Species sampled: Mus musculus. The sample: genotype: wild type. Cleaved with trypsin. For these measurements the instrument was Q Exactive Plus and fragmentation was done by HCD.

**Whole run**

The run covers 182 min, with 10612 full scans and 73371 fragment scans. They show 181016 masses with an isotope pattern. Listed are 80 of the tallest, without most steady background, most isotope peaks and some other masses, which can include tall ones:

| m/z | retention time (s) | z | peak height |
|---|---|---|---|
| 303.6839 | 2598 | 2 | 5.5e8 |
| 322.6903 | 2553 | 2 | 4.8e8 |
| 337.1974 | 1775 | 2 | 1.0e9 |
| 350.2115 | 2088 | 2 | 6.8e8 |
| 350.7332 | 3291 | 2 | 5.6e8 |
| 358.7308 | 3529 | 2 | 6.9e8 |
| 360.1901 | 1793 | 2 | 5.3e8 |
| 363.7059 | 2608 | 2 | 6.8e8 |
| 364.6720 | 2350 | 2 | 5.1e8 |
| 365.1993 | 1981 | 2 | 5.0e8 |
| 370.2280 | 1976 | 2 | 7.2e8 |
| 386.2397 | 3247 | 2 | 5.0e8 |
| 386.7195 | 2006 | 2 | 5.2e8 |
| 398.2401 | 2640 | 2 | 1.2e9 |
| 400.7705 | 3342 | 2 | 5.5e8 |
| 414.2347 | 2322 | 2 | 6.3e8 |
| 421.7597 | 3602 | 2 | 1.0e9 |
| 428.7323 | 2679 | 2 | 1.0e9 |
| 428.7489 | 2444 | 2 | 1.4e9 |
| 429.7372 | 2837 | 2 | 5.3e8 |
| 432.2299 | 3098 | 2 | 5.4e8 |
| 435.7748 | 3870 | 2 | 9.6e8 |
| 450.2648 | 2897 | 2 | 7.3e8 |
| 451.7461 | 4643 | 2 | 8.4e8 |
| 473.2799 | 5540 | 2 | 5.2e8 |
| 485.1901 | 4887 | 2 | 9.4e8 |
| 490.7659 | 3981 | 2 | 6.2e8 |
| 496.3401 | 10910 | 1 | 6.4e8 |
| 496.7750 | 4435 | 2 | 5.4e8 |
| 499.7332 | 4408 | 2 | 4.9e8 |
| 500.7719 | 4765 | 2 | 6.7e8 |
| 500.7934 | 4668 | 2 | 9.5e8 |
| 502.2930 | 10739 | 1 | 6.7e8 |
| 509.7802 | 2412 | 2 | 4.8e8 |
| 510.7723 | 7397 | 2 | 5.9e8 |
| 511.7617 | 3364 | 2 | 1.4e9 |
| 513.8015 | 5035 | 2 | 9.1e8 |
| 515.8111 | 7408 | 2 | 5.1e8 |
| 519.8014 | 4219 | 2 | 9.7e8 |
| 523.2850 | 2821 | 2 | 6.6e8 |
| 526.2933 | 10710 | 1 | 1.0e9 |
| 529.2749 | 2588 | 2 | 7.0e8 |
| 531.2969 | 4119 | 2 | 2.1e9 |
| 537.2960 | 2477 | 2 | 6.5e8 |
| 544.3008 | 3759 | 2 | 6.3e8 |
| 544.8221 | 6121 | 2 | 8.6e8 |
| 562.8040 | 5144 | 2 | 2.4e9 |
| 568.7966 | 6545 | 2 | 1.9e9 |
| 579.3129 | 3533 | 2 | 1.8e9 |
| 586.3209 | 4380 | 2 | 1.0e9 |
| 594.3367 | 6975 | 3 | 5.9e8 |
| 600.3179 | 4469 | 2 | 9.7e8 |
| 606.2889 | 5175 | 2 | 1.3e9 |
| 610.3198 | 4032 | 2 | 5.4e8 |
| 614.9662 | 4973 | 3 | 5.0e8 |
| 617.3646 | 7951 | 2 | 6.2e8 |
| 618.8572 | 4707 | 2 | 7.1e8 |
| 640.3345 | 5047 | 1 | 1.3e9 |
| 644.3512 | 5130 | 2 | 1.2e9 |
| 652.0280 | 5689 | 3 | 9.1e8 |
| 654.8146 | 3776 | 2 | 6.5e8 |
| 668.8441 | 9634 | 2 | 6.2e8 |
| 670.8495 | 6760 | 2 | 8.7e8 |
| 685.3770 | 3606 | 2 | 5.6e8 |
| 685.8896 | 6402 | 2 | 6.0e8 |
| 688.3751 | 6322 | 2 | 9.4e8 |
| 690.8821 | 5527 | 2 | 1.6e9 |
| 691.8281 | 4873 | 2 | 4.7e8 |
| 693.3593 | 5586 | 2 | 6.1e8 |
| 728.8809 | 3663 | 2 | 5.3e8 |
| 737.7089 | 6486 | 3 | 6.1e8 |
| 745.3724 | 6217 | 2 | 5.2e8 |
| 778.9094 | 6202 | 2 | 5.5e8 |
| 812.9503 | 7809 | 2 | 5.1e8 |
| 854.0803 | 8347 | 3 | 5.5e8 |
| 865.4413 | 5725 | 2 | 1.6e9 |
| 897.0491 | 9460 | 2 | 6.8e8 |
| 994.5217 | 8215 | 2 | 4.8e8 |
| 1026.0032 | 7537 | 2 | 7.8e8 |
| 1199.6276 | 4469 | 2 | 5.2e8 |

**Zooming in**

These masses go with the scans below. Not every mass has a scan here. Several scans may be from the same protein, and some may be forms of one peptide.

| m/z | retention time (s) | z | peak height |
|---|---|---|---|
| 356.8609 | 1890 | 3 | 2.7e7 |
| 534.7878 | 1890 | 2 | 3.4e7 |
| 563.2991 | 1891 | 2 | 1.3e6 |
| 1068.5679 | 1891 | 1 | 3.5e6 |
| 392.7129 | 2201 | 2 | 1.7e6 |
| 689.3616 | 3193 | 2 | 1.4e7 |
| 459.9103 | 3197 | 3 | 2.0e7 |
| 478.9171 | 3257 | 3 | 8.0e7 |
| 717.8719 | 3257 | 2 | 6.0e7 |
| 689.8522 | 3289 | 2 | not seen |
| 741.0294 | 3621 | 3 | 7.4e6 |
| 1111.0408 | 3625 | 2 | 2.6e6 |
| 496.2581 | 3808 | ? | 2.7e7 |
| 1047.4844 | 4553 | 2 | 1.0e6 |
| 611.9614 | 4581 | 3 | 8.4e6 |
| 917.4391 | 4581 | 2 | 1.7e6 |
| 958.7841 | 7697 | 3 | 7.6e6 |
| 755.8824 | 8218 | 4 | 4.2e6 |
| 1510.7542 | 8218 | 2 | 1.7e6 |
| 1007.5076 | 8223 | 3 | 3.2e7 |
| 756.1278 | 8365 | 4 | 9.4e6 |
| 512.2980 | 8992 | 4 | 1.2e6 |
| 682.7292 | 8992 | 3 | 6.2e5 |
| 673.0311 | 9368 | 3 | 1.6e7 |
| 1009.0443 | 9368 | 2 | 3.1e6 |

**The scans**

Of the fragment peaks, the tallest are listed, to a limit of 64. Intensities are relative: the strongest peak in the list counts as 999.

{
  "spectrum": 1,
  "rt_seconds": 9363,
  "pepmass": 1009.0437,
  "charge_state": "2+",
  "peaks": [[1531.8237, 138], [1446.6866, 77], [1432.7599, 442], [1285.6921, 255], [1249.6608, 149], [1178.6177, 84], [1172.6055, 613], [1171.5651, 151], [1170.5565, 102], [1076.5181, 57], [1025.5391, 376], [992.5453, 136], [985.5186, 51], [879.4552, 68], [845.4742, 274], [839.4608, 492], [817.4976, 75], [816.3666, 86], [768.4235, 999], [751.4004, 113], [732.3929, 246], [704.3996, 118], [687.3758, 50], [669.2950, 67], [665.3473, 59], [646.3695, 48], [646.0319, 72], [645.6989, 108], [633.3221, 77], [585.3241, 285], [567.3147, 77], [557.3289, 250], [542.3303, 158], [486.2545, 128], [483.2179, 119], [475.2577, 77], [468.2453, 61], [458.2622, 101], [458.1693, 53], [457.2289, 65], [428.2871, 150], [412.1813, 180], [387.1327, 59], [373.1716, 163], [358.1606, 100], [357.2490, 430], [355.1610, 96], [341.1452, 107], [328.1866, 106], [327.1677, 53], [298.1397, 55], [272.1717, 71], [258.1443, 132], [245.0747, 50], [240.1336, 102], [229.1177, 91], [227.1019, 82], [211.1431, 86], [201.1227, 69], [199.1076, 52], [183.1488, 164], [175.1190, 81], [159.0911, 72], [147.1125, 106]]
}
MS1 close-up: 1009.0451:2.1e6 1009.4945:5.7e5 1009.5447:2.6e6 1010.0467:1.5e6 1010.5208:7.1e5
Candidates:
- KEDLVFIFWAPENAPLK | 99%
What each peak is: {"y1": 147.11, "imm(W)": 159.09, "internal PL-CO": 183.15, "internal PE-CO": 199.11, "internal DL-CO": 201.12, "internal PL": 211.14, "internal PE": 227.10, "internal DL": 229.12, "b2-H2O": 240.13, "internal ED": 245.07, "b2": 258.14, "internal APE": 298.14, "internal DLV": 328.19, "internal PEN": 341.15, "b3-H2O": 355.16, "y3": 357.25, "internal EDL": 358.16, "b3": 373.17, "internal APEN": 412.18, "y4": 428.29, "internal EDLV": 457.23, "a4": 458.26, "b4-H2O": 468.25, "internal DLVF": 475.26, "b4": 486.25, "y5": 542.33, "a5": 557.33, "b5-H2O": 567.31, "b5": 585.32, "b11-NH3++": 665.35, "a6": 704.40, "b6": 732.39, "y7-NH3": 751.40, "y7": 768.42, "y8": 839.46, "b7": 845.47, "b15++": 879.46, "b8": 992.55, "y9": 1025.54, "y10": 1172.61, "b9": 1178.62, "b10": 1249.66, "y11": 1285.69, "y12": 1432.76, "y13": 1531.82}

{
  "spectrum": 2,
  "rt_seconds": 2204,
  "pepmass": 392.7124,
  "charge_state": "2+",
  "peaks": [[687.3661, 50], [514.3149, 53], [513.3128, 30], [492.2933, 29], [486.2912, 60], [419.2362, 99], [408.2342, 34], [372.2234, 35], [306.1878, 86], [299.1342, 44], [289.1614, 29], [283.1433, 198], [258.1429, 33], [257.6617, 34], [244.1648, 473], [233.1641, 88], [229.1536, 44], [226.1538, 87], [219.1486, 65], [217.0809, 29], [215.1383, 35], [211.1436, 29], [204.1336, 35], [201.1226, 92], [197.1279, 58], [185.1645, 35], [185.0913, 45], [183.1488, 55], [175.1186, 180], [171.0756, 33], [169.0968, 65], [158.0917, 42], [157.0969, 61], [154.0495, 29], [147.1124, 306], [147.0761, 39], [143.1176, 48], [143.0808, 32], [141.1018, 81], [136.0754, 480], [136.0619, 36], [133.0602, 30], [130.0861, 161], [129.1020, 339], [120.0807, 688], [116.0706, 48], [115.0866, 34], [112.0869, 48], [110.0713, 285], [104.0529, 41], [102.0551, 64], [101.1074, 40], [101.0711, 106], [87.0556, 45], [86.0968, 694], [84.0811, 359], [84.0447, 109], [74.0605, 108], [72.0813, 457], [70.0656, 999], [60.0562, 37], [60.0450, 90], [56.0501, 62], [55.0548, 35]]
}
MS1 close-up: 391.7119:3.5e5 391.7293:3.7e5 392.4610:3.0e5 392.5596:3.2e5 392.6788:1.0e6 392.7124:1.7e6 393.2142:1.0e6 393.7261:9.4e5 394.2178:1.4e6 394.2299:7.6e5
Candidates:
- PSNPLEK | 40%
- something unlisted | 60%
What each peak is: {"imm(S)": 60.05, "imm(P)": 70.07, "imm(E-H2O)": 84.04, "imm(K-NH3)": 84.08, "imm(L/I)": 86.10, "imm(N)": 87.06, "imm(K)": 101.11, "imm(E)": 102.06, "y1-H2O": 129.10, "y1-NH3": 130.09, "y1": 147.11, "a2": 157.10, "b2": 185.09, "y2-H2O": 258.14, "b3": 299.13, "y4": 486.29, "y6": 687.37}

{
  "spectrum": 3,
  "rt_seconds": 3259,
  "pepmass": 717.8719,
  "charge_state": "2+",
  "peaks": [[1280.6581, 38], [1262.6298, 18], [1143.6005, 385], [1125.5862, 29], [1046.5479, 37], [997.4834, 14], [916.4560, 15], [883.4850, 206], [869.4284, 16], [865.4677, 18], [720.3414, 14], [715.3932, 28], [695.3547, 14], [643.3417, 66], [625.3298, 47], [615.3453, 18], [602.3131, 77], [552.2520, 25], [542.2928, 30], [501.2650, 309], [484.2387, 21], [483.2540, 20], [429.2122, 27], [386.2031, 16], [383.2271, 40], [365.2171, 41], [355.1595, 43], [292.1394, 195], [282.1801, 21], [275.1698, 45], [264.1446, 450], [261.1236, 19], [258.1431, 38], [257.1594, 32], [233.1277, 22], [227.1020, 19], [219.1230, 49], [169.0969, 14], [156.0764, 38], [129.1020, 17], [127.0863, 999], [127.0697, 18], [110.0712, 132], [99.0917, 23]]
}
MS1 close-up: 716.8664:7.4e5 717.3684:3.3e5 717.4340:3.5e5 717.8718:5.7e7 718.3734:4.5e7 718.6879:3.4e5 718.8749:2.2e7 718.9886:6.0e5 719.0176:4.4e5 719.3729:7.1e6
Candidates:
- [Carbamidomethyl]-PHPYPALTPEQK | 90%
What each peak is: {"imm(H)": 110.07, "a1": 127.09, "y1-H2O": 129.10, "internal PA": 169.10, "internal PE": 227.10, "internal PY-CO": 233.13, "y2-H2O": 257.16, "y2-NH3": 258.14, "internal PY": 261.12, "a2": 264.14, "y2": 275.17, "internal PAL": 282.18, "b2": 292.14, "internal PEQ": 355.16, "internal PALT": 383.23, "y3-H2O": 386.20, "internal PYPA": 429.21, "y4-H2O": 483.25, "y4-NH3": 484.24, "y4": 501.27, "internal PYPAL": 542.29, "b4": 552.25, "y5": 602.31, "internal PYPALT": 643.34, "y6": 715.39, "b6": 720.34, "y8-H2O": 865.47, "y8": 883.49, "b8-H2O": 916.46, "y9": 1046.55, "y10-H2O": 1125.59, "y10": 1143.60, "y11": 1280.66}

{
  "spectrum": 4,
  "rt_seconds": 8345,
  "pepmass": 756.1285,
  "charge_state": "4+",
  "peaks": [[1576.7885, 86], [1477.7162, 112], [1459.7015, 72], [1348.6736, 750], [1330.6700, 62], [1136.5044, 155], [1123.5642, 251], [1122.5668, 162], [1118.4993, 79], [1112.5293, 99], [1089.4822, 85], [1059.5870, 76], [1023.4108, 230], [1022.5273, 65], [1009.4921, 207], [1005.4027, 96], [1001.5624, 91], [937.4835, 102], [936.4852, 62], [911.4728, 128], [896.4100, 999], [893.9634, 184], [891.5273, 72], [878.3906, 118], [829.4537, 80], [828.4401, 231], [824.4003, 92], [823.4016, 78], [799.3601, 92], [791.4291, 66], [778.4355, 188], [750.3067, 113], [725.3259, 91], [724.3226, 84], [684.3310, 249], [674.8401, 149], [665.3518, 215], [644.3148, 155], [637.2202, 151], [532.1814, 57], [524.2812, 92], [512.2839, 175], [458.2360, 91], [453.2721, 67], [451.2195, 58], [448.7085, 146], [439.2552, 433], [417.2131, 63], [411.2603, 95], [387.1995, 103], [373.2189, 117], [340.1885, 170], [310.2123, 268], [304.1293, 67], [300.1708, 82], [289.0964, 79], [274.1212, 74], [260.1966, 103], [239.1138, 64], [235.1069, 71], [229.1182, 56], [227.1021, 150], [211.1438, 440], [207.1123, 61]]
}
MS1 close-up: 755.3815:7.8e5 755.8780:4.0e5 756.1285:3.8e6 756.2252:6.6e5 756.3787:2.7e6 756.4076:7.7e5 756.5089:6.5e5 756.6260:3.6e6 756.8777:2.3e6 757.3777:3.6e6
Candidates:
- YASIC[Carbamidomethyl]QQN[Deamidated]GIVPIVEPEILPDGDHDLK | 75%
- YASIC[Carbamidomethyl]QQ[Deamidated]NGIVPIVEPEILPDGDHDLK | 10%
- YASIC[Carbamidomethyl]Q[Deamidated]QNGIVPIVEPEILPDGDHDLK | 10%
The peaks do not settle the modification site.
What each peak is (best match): {"a2": 207.11, "internal PI": 211.14, "internal EP": 227.10, "internal VE": 229.12, "b2": 235.11, "y2": 260.20, "internal IC[Carbamidomethyl]": 274.12, "internal C[Carbamidomethyl]Q": 289.10, "b3-H2O": 304.13, "internal IVP": 310.21, "internal PEI": 340.19, "b4-H2O": 417.21, "internal PIVE": 439.26, "y8++": 448.71, "internal PEIL": 453.27, "y4": 512.28, "internal C[Carbamidomethyl]QQN[Deamidated]": 532.18, "internal PDGDHD": 637.22, "internal PIVEPE": 665.35, "y12++": 674.84, "y6": 684.33, "y7": 799.36, "y16++": 893.96, "y8": 896.41, "b9-H2O": 1005.40, "y9": 1009.49, "b9": 1023.41, "b10-H2O": 1118.50, "b10": 1136.50, "y12-H2O": 1330.67, "y12": 1348.67, "y13-H2O": 1459.70, "y13": 1477.72, "y14": 1576.79}

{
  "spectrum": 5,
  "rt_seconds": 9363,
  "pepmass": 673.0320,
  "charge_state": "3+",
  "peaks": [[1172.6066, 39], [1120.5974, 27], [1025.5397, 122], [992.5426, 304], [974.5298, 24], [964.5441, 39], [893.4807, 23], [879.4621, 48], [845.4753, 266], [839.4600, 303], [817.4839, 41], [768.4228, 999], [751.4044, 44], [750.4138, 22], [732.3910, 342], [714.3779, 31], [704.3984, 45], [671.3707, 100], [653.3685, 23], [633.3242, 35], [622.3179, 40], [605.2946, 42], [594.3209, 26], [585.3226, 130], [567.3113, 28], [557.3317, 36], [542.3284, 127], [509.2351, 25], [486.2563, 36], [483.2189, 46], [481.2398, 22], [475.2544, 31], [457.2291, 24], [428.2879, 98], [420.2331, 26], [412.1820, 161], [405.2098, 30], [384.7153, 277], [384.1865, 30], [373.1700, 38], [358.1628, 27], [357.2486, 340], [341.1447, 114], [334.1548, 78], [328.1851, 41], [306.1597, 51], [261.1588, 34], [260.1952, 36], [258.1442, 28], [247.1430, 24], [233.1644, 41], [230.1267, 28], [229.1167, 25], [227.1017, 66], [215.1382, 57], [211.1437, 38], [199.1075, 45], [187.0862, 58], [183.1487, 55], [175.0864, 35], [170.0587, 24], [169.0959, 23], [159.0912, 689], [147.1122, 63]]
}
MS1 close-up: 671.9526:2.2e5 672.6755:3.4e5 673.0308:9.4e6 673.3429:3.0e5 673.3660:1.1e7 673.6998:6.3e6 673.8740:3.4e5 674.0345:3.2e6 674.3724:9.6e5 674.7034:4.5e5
The same neutral mass as scan 1, at another charge and at about the same time. Shared peaks include scan 1's y1, y3, y4, y5, y7, y8, y9 and y10.
Candidates:
- KEDLVFIFWAPENAPLK | 99%
What each peak is: {"y1": 147.11, "imm(W)": 159.09, "internal AP": 169.10, "internal PL-CO": 183.15, "b3++": 187.09, "internal PE-CO": 199.11, "internal PL": 211.14, "internal PE": 227.10, "internal DL": 229.12, "internal FI-CO": 233.16, "internal VF": 247.14, "b2": 258.14, "y2": 260.20, "internal FI": 261.16, "internal FW-CO": 306.16, "internal DLV": 328.19, "internal FW": 334.15, "internal PEN": 341.14, "y3": 357.25, "internal EDL": 358.16, "b3": 373.17, "y7++": 384.72, "internal APEN": 412.18, "y8++": 420.23, "y4": 428.29, "internal EDLV": 457.23, "internal DLVF": 475.25, "b4": 486.26, "internal PENAP": 509.24, "y5": 542.33, "a5": 557.33, "b5-H2O": 567.31, "b5": 585.32, "internal PENAPL": 622.32, "y6": 671.37, "a6": 704.40, "b6-H2O": 714.38, "b6": 732.39, "y7-H2O": 750.41, "y7": 768.42, "a7": 817.48, "y8": 839.46, "b7": 845.48, "a8": 964.54, "b8-H2O": 974.53, "b8": 992.54, "y9": 1025.54, "y10": 1172.61}

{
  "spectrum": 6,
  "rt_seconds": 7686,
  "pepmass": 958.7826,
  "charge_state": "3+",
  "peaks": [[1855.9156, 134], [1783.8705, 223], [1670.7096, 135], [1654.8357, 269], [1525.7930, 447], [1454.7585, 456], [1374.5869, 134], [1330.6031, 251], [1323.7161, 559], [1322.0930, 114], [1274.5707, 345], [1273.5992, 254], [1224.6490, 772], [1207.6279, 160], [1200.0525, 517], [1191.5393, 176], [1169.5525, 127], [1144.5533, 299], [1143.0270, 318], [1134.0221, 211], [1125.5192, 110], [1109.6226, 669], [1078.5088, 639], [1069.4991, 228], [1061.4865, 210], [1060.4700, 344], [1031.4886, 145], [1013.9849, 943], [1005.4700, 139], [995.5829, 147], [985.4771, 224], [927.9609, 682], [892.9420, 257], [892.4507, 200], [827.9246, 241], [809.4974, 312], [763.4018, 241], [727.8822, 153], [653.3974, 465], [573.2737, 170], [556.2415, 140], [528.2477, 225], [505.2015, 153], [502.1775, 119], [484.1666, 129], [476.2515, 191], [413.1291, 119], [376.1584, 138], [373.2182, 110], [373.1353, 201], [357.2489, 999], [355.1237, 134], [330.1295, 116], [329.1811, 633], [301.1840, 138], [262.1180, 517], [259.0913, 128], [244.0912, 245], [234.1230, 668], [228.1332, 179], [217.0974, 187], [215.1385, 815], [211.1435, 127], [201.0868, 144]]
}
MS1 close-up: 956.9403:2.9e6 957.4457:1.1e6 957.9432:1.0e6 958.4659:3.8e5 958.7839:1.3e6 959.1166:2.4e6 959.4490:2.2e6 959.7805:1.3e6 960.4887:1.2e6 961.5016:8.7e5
Candidates:
- TLNFNEEGDAEEAMVDNWRPAQPLK | 99%
What each peak is: {"internal AE": 201.09, "internal PL": 211.14, "b2": 215.14, "internal LN": 228.13, "internal NF-CO": 234.12, "internal NE": 244.09, "internal EE": 259.09, "internal NF": 262.12, "a3": 301.18, "b3": 329.18, "internal AEE": 330.13, "internal NEE-H2O": 355.12, "y3": 357.25, "internal NEE": 373.14, "internal NFN": 376.16, "b4": 476.25, "internal NFNE": 505.20, "b5-NH3": 573.27, "y6": 653.40, "y12++": 727.88, "y13++": 763.40, "y7": 809.50, "y14++": 827.92, "y15++": 892.45, "y16++": 927.96, "y17++": 985.48, "y8": 995.58, "y18-NH3++": 1005.47, "y18++": 1013.98, "y19-H2O++": 1069.50, "y19++": 1078.51, "y9": 1109.62, "y20-H2O++": 1134.02, "y20++": 1143.03, "y21-NH3++": 1191.54, "y21++": 1200.05, "y10-NH3": 1207.63, "y10": 1224.65, "y23-NH3++": 1322.09, "y11": 1323.72, "y23++": 1330.60, "y12": 1454.76, "y13": 1525.79, "y14": 1654.84, "y15": 1783.87}

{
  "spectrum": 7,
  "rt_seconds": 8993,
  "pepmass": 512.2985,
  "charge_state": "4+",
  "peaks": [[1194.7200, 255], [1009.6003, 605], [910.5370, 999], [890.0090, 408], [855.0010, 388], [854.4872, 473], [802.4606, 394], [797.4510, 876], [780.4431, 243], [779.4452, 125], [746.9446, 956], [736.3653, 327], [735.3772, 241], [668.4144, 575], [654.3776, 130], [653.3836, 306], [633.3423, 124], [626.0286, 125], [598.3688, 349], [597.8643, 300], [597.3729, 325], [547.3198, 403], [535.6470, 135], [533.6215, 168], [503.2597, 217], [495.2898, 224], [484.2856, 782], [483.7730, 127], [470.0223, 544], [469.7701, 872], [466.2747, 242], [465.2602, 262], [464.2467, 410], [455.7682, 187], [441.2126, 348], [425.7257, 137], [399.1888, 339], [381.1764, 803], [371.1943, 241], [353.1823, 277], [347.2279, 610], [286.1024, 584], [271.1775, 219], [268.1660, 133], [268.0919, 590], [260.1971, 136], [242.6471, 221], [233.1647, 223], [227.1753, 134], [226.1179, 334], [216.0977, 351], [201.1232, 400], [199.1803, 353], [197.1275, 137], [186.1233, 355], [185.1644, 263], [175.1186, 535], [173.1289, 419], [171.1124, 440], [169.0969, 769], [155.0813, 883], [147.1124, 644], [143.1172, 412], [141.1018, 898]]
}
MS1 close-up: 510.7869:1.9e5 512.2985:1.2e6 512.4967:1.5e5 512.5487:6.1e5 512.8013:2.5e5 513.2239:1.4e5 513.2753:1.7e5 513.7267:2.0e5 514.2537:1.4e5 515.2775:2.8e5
Candidates:
- IGPASQGLQK[Carbamidomethyl]VLEALHSIK | 90%
What each peak is: {"internal PA-CO": 141.10, "a2": 143.12, "y1": 147.11, "internal GP": 155.08, "internal PA": 169.10, "b2": 171.11, "internal SI-CO": 173.13, "internal SI": 201.12, "internal SQ": 216.10, "internal GPA": 226.12, "y4++": 242.65, "y2": 260.20, "b3": 268.17, "y3": 347.23, "y8++": 455.77, "y4-H2O": 466.27, "y17++++": 469.77, "y17++++ M+1": 470.02, "y4": 484.29, "y5": 597.37, "y10++": 597.86, "y10++ M+1": 598.37, "y17+++": 626.03, "y11-NH3++": 653.38, "y6": 668.41, "y13++": 746.94, "y7-H2O": 779.45, "y7": 797.45, "y14-NH3++": 802.46, "y15++": 854.49, "y16++": 890.01, "y8": 910.54, "y9": 1009.60, "y10": 1194.72}

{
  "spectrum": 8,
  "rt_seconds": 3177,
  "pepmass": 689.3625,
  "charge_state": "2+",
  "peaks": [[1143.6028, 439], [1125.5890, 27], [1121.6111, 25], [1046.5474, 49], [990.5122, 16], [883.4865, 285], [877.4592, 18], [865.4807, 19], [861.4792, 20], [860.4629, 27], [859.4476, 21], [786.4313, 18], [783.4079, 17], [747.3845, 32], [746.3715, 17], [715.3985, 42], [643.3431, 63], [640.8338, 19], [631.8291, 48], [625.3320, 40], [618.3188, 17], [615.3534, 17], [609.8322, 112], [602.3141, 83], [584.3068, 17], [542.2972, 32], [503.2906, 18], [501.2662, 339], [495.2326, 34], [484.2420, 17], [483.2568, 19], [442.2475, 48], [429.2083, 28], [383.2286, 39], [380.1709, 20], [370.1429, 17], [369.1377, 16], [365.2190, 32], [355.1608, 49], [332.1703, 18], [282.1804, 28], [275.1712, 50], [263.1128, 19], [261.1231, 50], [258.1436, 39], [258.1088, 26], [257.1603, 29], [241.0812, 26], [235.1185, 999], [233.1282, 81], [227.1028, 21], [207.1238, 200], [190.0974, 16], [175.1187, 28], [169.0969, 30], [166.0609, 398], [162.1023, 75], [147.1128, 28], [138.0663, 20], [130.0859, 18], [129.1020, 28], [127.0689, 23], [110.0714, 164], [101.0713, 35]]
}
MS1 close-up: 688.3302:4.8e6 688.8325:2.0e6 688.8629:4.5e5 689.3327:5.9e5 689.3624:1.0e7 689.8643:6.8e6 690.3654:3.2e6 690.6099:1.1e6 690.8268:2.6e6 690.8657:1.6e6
Compared with scan 3, this peptide measures about 57.02 Da lighter. Recurring here: scan 3's y2, y4, y5, y6, y8, y9 and y10. Shifted by that mass: scan 3's b2 to 235.12, b4 to 495.23.
Candidates:
- PHPYPALTPEQK | 99%
What each peak is: {"imm(Q)": 101.07, "imm(H)": 110.07, "y1-H2O": 129.10, "y1-NH3": 130.09, "y1": 147.11, "internal PA": 169.10, "a2": 207.12, "internal PE": 227.10, "internal PY-CO": 233.13, "b2": 235.12, "y2-H2O": 257.16, "internal EQ": 258.11, "y2-NH3": 258.14, "internal PY": 261.12, "y2": 275.17, "internal PAL": 282.18, "b3": 332.17, "internal PEQ": 355.16, "internal PALT": 383.23, "y8++": 442.25, "y4-H2O": 483.26, "y4-NH3": 484.24, "b4": 495.23, "y4": 501.27, "internal PYPAL": 542.30, "y5-H2O": 584.31, "y5": 602.31, "y11-H2O++": 631.83, "y11++": 640.83, "internal PYPALT": 643.34, "y6": 715.40, "y7": 786.43, "b8-H2O": 859.45, "y8-H2O": 865.48, "b8": 877.46, "y8": 883.49, "y9": 1046.55, "y10-H2O": 1125.59, "y10": 1143.60}

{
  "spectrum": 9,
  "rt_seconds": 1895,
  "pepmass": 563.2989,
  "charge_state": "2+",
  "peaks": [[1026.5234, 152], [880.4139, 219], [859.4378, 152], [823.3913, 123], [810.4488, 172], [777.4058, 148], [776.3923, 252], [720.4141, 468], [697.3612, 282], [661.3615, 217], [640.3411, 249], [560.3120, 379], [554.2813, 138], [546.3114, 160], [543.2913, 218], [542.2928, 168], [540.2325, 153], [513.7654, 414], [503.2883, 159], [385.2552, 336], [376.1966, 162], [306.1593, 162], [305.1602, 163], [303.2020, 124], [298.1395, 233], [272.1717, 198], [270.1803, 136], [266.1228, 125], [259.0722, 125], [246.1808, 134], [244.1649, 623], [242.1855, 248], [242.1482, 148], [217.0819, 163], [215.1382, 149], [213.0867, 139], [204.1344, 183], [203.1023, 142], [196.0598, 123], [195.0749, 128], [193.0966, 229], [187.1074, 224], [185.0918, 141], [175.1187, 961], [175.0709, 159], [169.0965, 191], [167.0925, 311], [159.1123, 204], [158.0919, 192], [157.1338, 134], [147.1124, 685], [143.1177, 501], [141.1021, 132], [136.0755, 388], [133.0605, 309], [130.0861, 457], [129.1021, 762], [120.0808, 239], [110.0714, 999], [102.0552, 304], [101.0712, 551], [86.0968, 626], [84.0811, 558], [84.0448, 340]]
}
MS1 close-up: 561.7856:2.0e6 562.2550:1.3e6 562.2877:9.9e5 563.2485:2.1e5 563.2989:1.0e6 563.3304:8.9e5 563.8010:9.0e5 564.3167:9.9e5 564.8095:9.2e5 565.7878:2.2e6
Candidates: no peptide assigned

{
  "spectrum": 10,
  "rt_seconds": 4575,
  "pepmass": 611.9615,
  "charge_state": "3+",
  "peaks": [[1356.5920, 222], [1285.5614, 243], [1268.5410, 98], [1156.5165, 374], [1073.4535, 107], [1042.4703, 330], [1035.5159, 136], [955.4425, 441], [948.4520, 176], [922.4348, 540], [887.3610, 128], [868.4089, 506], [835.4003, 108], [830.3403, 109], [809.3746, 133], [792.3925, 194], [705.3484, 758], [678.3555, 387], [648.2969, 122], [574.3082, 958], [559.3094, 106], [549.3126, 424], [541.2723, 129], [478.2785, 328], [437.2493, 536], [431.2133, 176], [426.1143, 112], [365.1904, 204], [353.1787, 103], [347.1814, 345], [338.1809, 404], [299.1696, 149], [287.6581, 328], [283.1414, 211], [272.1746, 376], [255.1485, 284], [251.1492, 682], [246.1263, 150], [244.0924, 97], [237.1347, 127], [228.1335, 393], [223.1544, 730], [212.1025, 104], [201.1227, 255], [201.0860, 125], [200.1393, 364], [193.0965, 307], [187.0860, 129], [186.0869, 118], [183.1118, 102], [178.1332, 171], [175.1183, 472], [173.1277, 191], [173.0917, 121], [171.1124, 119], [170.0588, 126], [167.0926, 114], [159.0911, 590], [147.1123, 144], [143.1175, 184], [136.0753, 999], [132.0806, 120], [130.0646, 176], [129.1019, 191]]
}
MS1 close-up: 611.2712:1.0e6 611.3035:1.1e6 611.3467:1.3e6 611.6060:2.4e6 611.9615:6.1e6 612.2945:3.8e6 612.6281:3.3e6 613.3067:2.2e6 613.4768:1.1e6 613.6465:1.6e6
Candidates:
- HLNLAENSSYMHVYR | 99%
What each peak is: {"imm(Y)": 136.08, "internal AE-CO": 173.09, "y1": 175.12, "internal LN-CO": 200.14, "internal AE": 201.09, "a2": 223.15, "internal LN": 228.13, "internal HV": 237.13, "internal EN": 244.09, "b2": 251.15, "y4++": 287.66, "internal NLA": 299.17, "y2": 338.18, "b3-H2O": 347.18, "y5++": 353.18, "b3": 365.19, "b8-H2O++": 431.21, "y3": 437.25, "b4": 478.28, "b5": 549.31, "y4": 574.31, "b6": 678.36, "y5": 705.35, "b7": 792.39, "y6": 868.41, "b9-H2O": 948.45, "y7": 955.44, "y8": 1042.47, "y9": 1156.52, "y10-NH3": 1268.54, "y10": 1285.56, "y11": 1356.59}

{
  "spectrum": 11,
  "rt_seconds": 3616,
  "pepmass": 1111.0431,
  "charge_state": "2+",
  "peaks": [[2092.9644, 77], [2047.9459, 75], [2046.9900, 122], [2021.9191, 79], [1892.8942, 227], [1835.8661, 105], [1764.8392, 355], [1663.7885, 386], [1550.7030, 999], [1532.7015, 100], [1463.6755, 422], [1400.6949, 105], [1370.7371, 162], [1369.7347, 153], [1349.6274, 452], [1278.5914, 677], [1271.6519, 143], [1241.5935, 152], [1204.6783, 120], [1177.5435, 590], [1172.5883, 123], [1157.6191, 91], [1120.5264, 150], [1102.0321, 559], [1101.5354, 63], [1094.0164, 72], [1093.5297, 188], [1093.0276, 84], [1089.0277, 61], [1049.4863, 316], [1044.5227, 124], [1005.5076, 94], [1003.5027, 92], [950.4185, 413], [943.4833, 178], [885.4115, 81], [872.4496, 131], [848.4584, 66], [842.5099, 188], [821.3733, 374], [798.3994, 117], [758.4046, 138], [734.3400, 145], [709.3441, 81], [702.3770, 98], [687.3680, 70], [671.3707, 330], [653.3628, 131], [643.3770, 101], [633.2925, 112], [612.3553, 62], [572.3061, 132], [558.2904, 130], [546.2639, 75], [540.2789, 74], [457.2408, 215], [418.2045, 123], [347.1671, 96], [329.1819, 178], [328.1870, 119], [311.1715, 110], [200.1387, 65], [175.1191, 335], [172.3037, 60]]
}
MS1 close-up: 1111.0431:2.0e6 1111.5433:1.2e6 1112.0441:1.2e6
Candidates:
- KAEGATLSNATGAVESTSQAGDR | 99%
What each peak is: {"y1": 175.12, "b2": 200.14, "b3-H2O": 311.17, "b3": 329.18, "y3": 347.17, "y4": 418.20, "b5": 457.24, "b6-H2O": 540.28, "y5": 546.26, "b6": 558.29, "y6": 633.29, "a7": 643.38, "b7-H2O": 653.36, "b7": 671.37, "y7": 734.34, "b8": 758.40, "y8": 821.37, "b9": 872.45, "b10": 943.48, "y9": 950.42, "b11": 1044.52, "y10": 1049.49, "precursor-H2O++": 1102.03, "y11": 1120.53, "b13": 1172.59, "y12": 1177.54, "b14": 1271.65, "y13": 1278.59, "y14": 1349.63, "b15": 1400.69, "y15": 1463.68, "y16-H2O": 1532.70, "y16": 1550.70, "y17": 1663.79, "y18": 1764.84, "y19": 1835.87, "y20": 1892.89, "y21": 2021.92, "y22": 2092.96}

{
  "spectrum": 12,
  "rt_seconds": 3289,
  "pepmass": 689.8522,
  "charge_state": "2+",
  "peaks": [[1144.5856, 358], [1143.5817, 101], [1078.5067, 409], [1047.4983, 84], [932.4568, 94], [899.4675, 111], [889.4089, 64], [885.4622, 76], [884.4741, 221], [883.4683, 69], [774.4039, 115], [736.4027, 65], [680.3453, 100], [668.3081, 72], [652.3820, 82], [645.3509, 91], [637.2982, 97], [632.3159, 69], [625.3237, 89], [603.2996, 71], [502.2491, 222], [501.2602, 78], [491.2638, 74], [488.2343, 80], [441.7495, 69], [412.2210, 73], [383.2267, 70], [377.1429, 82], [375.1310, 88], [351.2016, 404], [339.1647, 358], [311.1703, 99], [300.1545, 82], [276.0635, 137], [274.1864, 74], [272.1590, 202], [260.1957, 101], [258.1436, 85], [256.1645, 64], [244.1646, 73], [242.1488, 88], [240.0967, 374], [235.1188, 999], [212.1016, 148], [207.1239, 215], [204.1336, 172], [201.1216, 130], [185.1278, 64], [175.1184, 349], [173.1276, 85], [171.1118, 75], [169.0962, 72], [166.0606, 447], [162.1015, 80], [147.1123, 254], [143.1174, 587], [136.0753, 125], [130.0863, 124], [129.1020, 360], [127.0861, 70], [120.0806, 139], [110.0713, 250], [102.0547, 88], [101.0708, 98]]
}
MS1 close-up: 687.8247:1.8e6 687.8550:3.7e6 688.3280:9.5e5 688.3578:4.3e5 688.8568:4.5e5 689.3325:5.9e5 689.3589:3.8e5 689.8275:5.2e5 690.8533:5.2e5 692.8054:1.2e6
Compared with scan 8, this peptide measures about 0.98 Da heavier. Shared peaks include scan 8's b2 and y1. Shifted by that mass: that scan's y4 to 502.25, y5 to 603.30, y8 to 884.47, y10 to 1144.59.
Candidates:
- PHPYPALTPEQ[Deamidated]K | 80%
- something unlisted | 20%
What each peak is: {"imm(E)": 102.05, "imm(H)": 110.07, "y1-H2O": 129.10, "y1-NH3": 130.09, "imm(Y)": 136.08, "y1": 147.11, "a2": 207.12, "b2": 235.12, "y2-H2O": 258.14, "internal PALT": 383.23, "y4": 502.25, "y5": 603.30, "y11-H2O++": 632.32, "y8": 884.47, "y10": 1144.59}

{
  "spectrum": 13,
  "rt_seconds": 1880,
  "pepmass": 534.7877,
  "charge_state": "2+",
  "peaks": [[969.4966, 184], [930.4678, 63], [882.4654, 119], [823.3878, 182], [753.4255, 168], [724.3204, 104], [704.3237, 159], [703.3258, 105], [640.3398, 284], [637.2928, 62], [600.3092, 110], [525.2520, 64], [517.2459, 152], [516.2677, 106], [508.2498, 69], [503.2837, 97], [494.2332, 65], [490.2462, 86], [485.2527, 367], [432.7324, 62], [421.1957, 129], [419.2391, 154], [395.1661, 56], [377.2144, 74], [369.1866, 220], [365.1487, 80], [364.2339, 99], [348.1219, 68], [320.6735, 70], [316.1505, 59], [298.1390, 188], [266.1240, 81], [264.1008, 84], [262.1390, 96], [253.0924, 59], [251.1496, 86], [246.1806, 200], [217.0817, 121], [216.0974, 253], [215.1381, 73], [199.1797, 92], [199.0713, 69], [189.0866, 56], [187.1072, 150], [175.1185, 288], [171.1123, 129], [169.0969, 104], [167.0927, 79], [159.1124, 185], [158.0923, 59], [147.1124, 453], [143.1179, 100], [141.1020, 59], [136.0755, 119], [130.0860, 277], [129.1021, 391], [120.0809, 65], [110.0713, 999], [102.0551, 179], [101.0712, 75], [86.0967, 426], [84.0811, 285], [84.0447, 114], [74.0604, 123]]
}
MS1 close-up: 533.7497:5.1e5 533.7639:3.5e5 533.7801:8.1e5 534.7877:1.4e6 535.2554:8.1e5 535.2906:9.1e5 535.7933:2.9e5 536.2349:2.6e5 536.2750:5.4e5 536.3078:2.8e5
Candidates:
- VSELHQEVK | 99%
What each peak is: {"imm(E-H2O)": 84.04, "imm(K-NH3)": 84.08, "imm(L/I)": 86.10, "imm(Q)": 101.07, "imm(E)": 102.06, "imm(H)": 110.07, "y1-H2O": 129.10, "y1-NH3": 130.09, "y1": 147.11, "a2": 159.11, "b2-H2O": 169.10, "b2": 187.11, "internal SE-CO": 189.09, "internal SE-H2O": 199.07, "internal SE": 217.08, "y2": 246.18, "internal LH": 251.15, "internal HQ": 266.12, "b3-H2O": 298.14, "b3": 316.15, "y5++": 320.67, "y6++": 377.21, "internal HQE": 395.17, "y7-H2O++": 432.73, "y8++": 485.25, "internal HQEV": 494.23, "y4": 503.28, "internal ELHQ": 508.25, "y5": 640.34, "y6": 753.43, "b7": 823.39, "y7": 882.47, "y8": 969.50}

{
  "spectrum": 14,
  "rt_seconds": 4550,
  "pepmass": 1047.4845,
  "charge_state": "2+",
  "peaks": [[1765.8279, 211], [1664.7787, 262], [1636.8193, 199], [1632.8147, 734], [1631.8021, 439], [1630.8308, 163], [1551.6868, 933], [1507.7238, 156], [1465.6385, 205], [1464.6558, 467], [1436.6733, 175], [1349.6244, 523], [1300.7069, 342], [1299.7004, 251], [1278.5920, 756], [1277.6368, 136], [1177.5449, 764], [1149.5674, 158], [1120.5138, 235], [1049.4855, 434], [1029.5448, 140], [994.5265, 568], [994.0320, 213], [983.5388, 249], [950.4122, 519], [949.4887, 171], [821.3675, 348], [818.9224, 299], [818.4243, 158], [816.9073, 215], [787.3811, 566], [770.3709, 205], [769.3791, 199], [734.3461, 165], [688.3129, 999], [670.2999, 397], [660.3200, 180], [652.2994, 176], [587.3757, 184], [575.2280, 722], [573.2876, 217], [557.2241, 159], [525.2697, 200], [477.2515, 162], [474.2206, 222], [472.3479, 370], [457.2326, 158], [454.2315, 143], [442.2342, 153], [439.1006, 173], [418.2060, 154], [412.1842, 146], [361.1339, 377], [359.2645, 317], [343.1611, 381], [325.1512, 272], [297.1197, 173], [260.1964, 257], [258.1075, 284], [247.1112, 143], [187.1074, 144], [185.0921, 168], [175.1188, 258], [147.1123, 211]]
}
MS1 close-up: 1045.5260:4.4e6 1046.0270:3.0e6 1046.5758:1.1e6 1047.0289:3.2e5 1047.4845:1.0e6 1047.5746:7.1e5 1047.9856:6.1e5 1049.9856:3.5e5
Compared with scan 11, this peptide measures about 127.12 Da lighter. Shared peaks include that scan's y7, y8, y9, y10, y11, y12, y13 and y14.
Candidates:
- AEGATLSN[Deamidated]ATGAVESTSQAGDR | 99%
What each peak is: {"y1": 175.12, "b3": 258.11, "b5-H2O": 412.18, "y4": 418.21, "b6-H2O": 525.27, "y7": 734.35, "y8": 821.37, "y9": 950.41, "y10": 1049.49, "y11": 1120.51, "y12": 1177.54, "y13": 1278.59, "y14": 1349.62, "y15": 1464.66, "y16": 1551.69, "y17": 1664.78, "y18": 1765.83}

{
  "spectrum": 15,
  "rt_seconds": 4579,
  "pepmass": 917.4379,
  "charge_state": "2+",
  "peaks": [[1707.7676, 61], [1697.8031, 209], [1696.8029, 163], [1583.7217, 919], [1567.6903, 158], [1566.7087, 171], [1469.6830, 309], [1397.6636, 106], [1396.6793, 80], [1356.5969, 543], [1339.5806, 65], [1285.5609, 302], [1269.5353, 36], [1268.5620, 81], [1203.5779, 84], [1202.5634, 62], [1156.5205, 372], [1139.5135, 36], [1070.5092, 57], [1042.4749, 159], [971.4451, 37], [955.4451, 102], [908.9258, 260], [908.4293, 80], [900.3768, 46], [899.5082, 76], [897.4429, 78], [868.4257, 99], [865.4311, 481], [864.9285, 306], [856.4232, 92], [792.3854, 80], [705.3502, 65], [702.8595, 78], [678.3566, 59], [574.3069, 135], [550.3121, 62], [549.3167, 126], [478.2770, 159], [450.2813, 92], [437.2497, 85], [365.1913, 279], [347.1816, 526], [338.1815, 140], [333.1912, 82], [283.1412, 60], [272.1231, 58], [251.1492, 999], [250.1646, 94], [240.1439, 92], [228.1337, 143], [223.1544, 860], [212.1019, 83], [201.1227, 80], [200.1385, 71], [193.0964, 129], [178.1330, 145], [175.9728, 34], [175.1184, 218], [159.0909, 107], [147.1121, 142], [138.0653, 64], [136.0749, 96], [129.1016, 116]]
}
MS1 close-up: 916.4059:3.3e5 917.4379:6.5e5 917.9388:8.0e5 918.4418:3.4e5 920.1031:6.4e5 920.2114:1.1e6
Same neutral mass as scan 10, at another charge and at about the same time. Shared peaks include that scan's y3, y4, y5, y7, y8, y9, y10 and y11.
Candidates:
- HLNLAENSSYMHVYR | 99%
What each peak is: {"imm(Y)": 136.07, "y1": 175.12, "internal LN-CO": 200.14, "a2": 223.15, "internal LN": 228.13, "b2": 251.15, "y2": 338.18, "b3-H2O": 347.18, "b3": 365.19, "y3": 437.25, "a4": 450.28, "b4": 478.28, "b5": 549.32, "y4": 574.31, "b6": 678.36, "y5": 705.35, "precursor-H2O++": 908.43, "precursor-NH3++": 908.93, "y7": 955.45, "y8": 1042.47, "y9": 1156.52, "y10": 1285.56, "y11-NH3": 1339.58, "y11": 1356.60, "y12": 1469.68, "y13-NH3": 1566.71, "y13": 1583.72, "y14": 1696.80, "y14 M+1": 1697.80}

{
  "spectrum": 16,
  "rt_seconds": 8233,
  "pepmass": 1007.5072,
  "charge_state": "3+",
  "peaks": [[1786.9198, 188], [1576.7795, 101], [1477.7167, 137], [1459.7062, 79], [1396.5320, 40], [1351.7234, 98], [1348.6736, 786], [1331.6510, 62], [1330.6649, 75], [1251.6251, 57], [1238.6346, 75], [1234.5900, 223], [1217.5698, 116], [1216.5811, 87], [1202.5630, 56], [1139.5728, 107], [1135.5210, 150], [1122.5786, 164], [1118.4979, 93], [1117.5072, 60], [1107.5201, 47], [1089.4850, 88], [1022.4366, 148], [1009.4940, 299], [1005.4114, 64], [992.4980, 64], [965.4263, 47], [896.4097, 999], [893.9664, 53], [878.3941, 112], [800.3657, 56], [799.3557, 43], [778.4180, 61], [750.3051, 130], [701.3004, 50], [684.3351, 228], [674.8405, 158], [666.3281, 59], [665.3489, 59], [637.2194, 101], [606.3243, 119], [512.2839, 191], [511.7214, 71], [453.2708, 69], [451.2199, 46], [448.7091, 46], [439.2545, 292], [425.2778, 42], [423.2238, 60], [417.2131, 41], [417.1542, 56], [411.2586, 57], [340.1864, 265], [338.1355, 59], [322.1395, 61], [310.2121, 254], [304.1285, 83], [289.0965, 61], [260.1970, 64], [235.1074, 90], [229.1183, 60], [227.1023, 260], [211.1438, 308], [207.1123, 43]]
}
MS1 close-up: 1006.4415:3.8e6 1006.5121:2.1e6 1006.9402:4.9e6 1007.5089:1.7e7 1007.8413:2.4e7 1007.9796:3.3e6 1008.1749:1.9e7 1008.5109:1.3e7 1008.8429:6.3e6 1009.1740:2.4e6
Candidates:
- YASIC[Carbamidomethyl]QQNGIVPIVEPEILPDGDHDLK | 99%
What each peak is: {"a2": 207.11, "internal PI": 211.14, "internal EP": 227.10, "internal VE": 229.12, "b2": 235.11, "y2": 260.20, "internal C[Carbamidomethyl]Q": 289.10, "b3-H2O": 304.13, "internal IVP": 310.21, "b3": 322.14, "internal PEI": 340.19, "internal C[Carbamidomethyl]QQ": 417.15, "b4-H2O": 417.21, "internal PIVE": 439.25, "y8++": 448.71, "internal PEIL": 453.27, "y4": 512.28, "internal PDGDHD": 637.22, "internal PIVEPE": 665.35, "y12++": 674.84, "y6": 684.34, "y7": 799.36, "y8-H2O": 878.39, "y16++": 893.97, "y8": 896.41, "b9-NH3": 1005.41, "y9": 1009.49, "b9": 1022.44, "a10": 1107.52, "b10-H2O": 1117.51, "b10-NH3": 1118.50, "y10": 1122.58, "b10": 1135.52, "b11-H2O": 1216.58, "b11-NH3": 1217.57, "b11": 1234.59, "y11": 1251.63, "y12-H2O": 1330.66, "b12": 1331.65, "y12": 1348.67, "y13-H2O": 1459.71, "y13": 1477.72, "y14": 1576.78, "y16": 1786.92}

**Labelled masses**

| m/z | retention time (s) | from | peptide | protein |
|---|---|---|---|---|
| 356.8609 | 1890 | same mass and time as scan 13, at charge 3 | VSELHQEVK | Pacsin1 |
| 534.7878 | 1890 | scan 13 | VSELHQEVK | Pacsin1 |
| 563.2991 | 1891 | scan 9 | no label | - |
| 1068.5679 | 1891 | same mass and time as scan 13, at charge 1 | VSELHQEVK | Pacsin1 |
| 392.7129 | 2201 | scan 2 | PSNPLEK (only a guess) | Ppm1a, if the peptide is right |
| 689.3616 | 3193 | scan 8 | PHPYPALTPEQK | Aldoa |
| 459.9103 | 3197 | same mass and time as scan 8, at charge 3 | PHPYPALTPEQK | Aldoa |
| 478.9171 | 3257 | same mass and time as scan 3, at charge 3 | [Carbamidomethyl]-PHPYPALTPEQK | Aldoa |
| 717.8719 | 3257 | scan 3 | [Carbamidomethyl]-PHPYPALTPEQK | Aldoa |
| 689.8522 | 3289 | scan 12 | PHPYPALTPEQ[Deamidated]K (uncertain) | Aldoa, if the peptide is right |
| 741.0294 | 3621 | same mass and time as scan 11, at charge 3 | KAEGATLSNATGAVESTSQAGDR | Pacsin1 |
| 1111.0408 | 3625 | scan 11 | KAEGATLSNATGAVESTSQAGDR | Pacsin1 |
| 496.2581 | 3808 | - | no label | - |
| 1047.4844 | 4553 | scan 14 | AEGATLSN[Deamidated]ATGAVESTSQAGDR | Pacsin1 |
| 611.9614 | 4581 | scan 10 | HLNLAENSSYMHVYR | Pacsin1 |
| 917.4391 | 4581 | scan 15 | HLNLAENSSYMHVYR | Pacsin1 |
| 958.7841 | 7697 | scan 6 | TLNFNEEGDAEEAMVDNWRPAQPLK | Ca2 |
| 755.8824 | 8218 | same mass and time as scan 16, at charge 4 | YASIC[Carbamidomethyl]QQNGIVPIVEPEILPDGDHDLK | Aldoa (or a close relative) |
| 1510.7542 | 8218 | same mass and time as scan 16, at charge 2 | YASIC[Carbamidomethyl]QQNGIVPIVEPEILPDGDHDLK | Aldoa (or a close relative) |
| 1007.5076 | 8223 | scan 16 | YASIC[Carbamidomethyl]QQNGIVPIVEPEILPDGDHDLK | Aldoa (or a close relative) |
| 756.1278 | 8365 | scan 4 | YASIC[Carbamidomethyl]QQN[Deamidated]GIVPIVEPEILPDGDHDLK (site uncertain) | Aldoa (or a close relative) |
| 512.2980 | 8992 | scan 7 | IGPASQGLQK[Carbamidomethyl]VLEALHSIK | Ca2 |
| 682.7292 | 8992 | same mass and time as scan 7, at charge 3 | IGPASQGLQK[Carbamidomethyl]VLEALHSIK | Ca2 |
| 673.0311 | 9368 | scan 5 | KEDLVFIFWAPENAPLK | Cfl1 |
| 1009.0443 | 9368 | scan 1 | KEDLVFIFWAPENAPLK | Cfl1 |

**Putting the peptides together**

- Scans 3, 4, 8 and 16: 2 peptides of Fructose-bisphosphate aldolase A (Aldoa, P05064). These scans cover residues 2-13 and 174-200 of its 364 residues. 1 of the peptides could also come from a close relative. Scan 12 may belong here too.
- Scans 6 and 7: 2 peptides of Carbonic anhydrase 2 (Ca2, P00920). These scans cover residues 149-167 and 227-251 of its 260 residues.
- Scans 10, 11, 13, 14 and 15: 4 peptides of Protein kinase C and casein kinase substrate in neurons protein 1 (Pacsin1, Q61644). These scans cover residues 91-99, 252-266 and 319-341 of its 441 residues.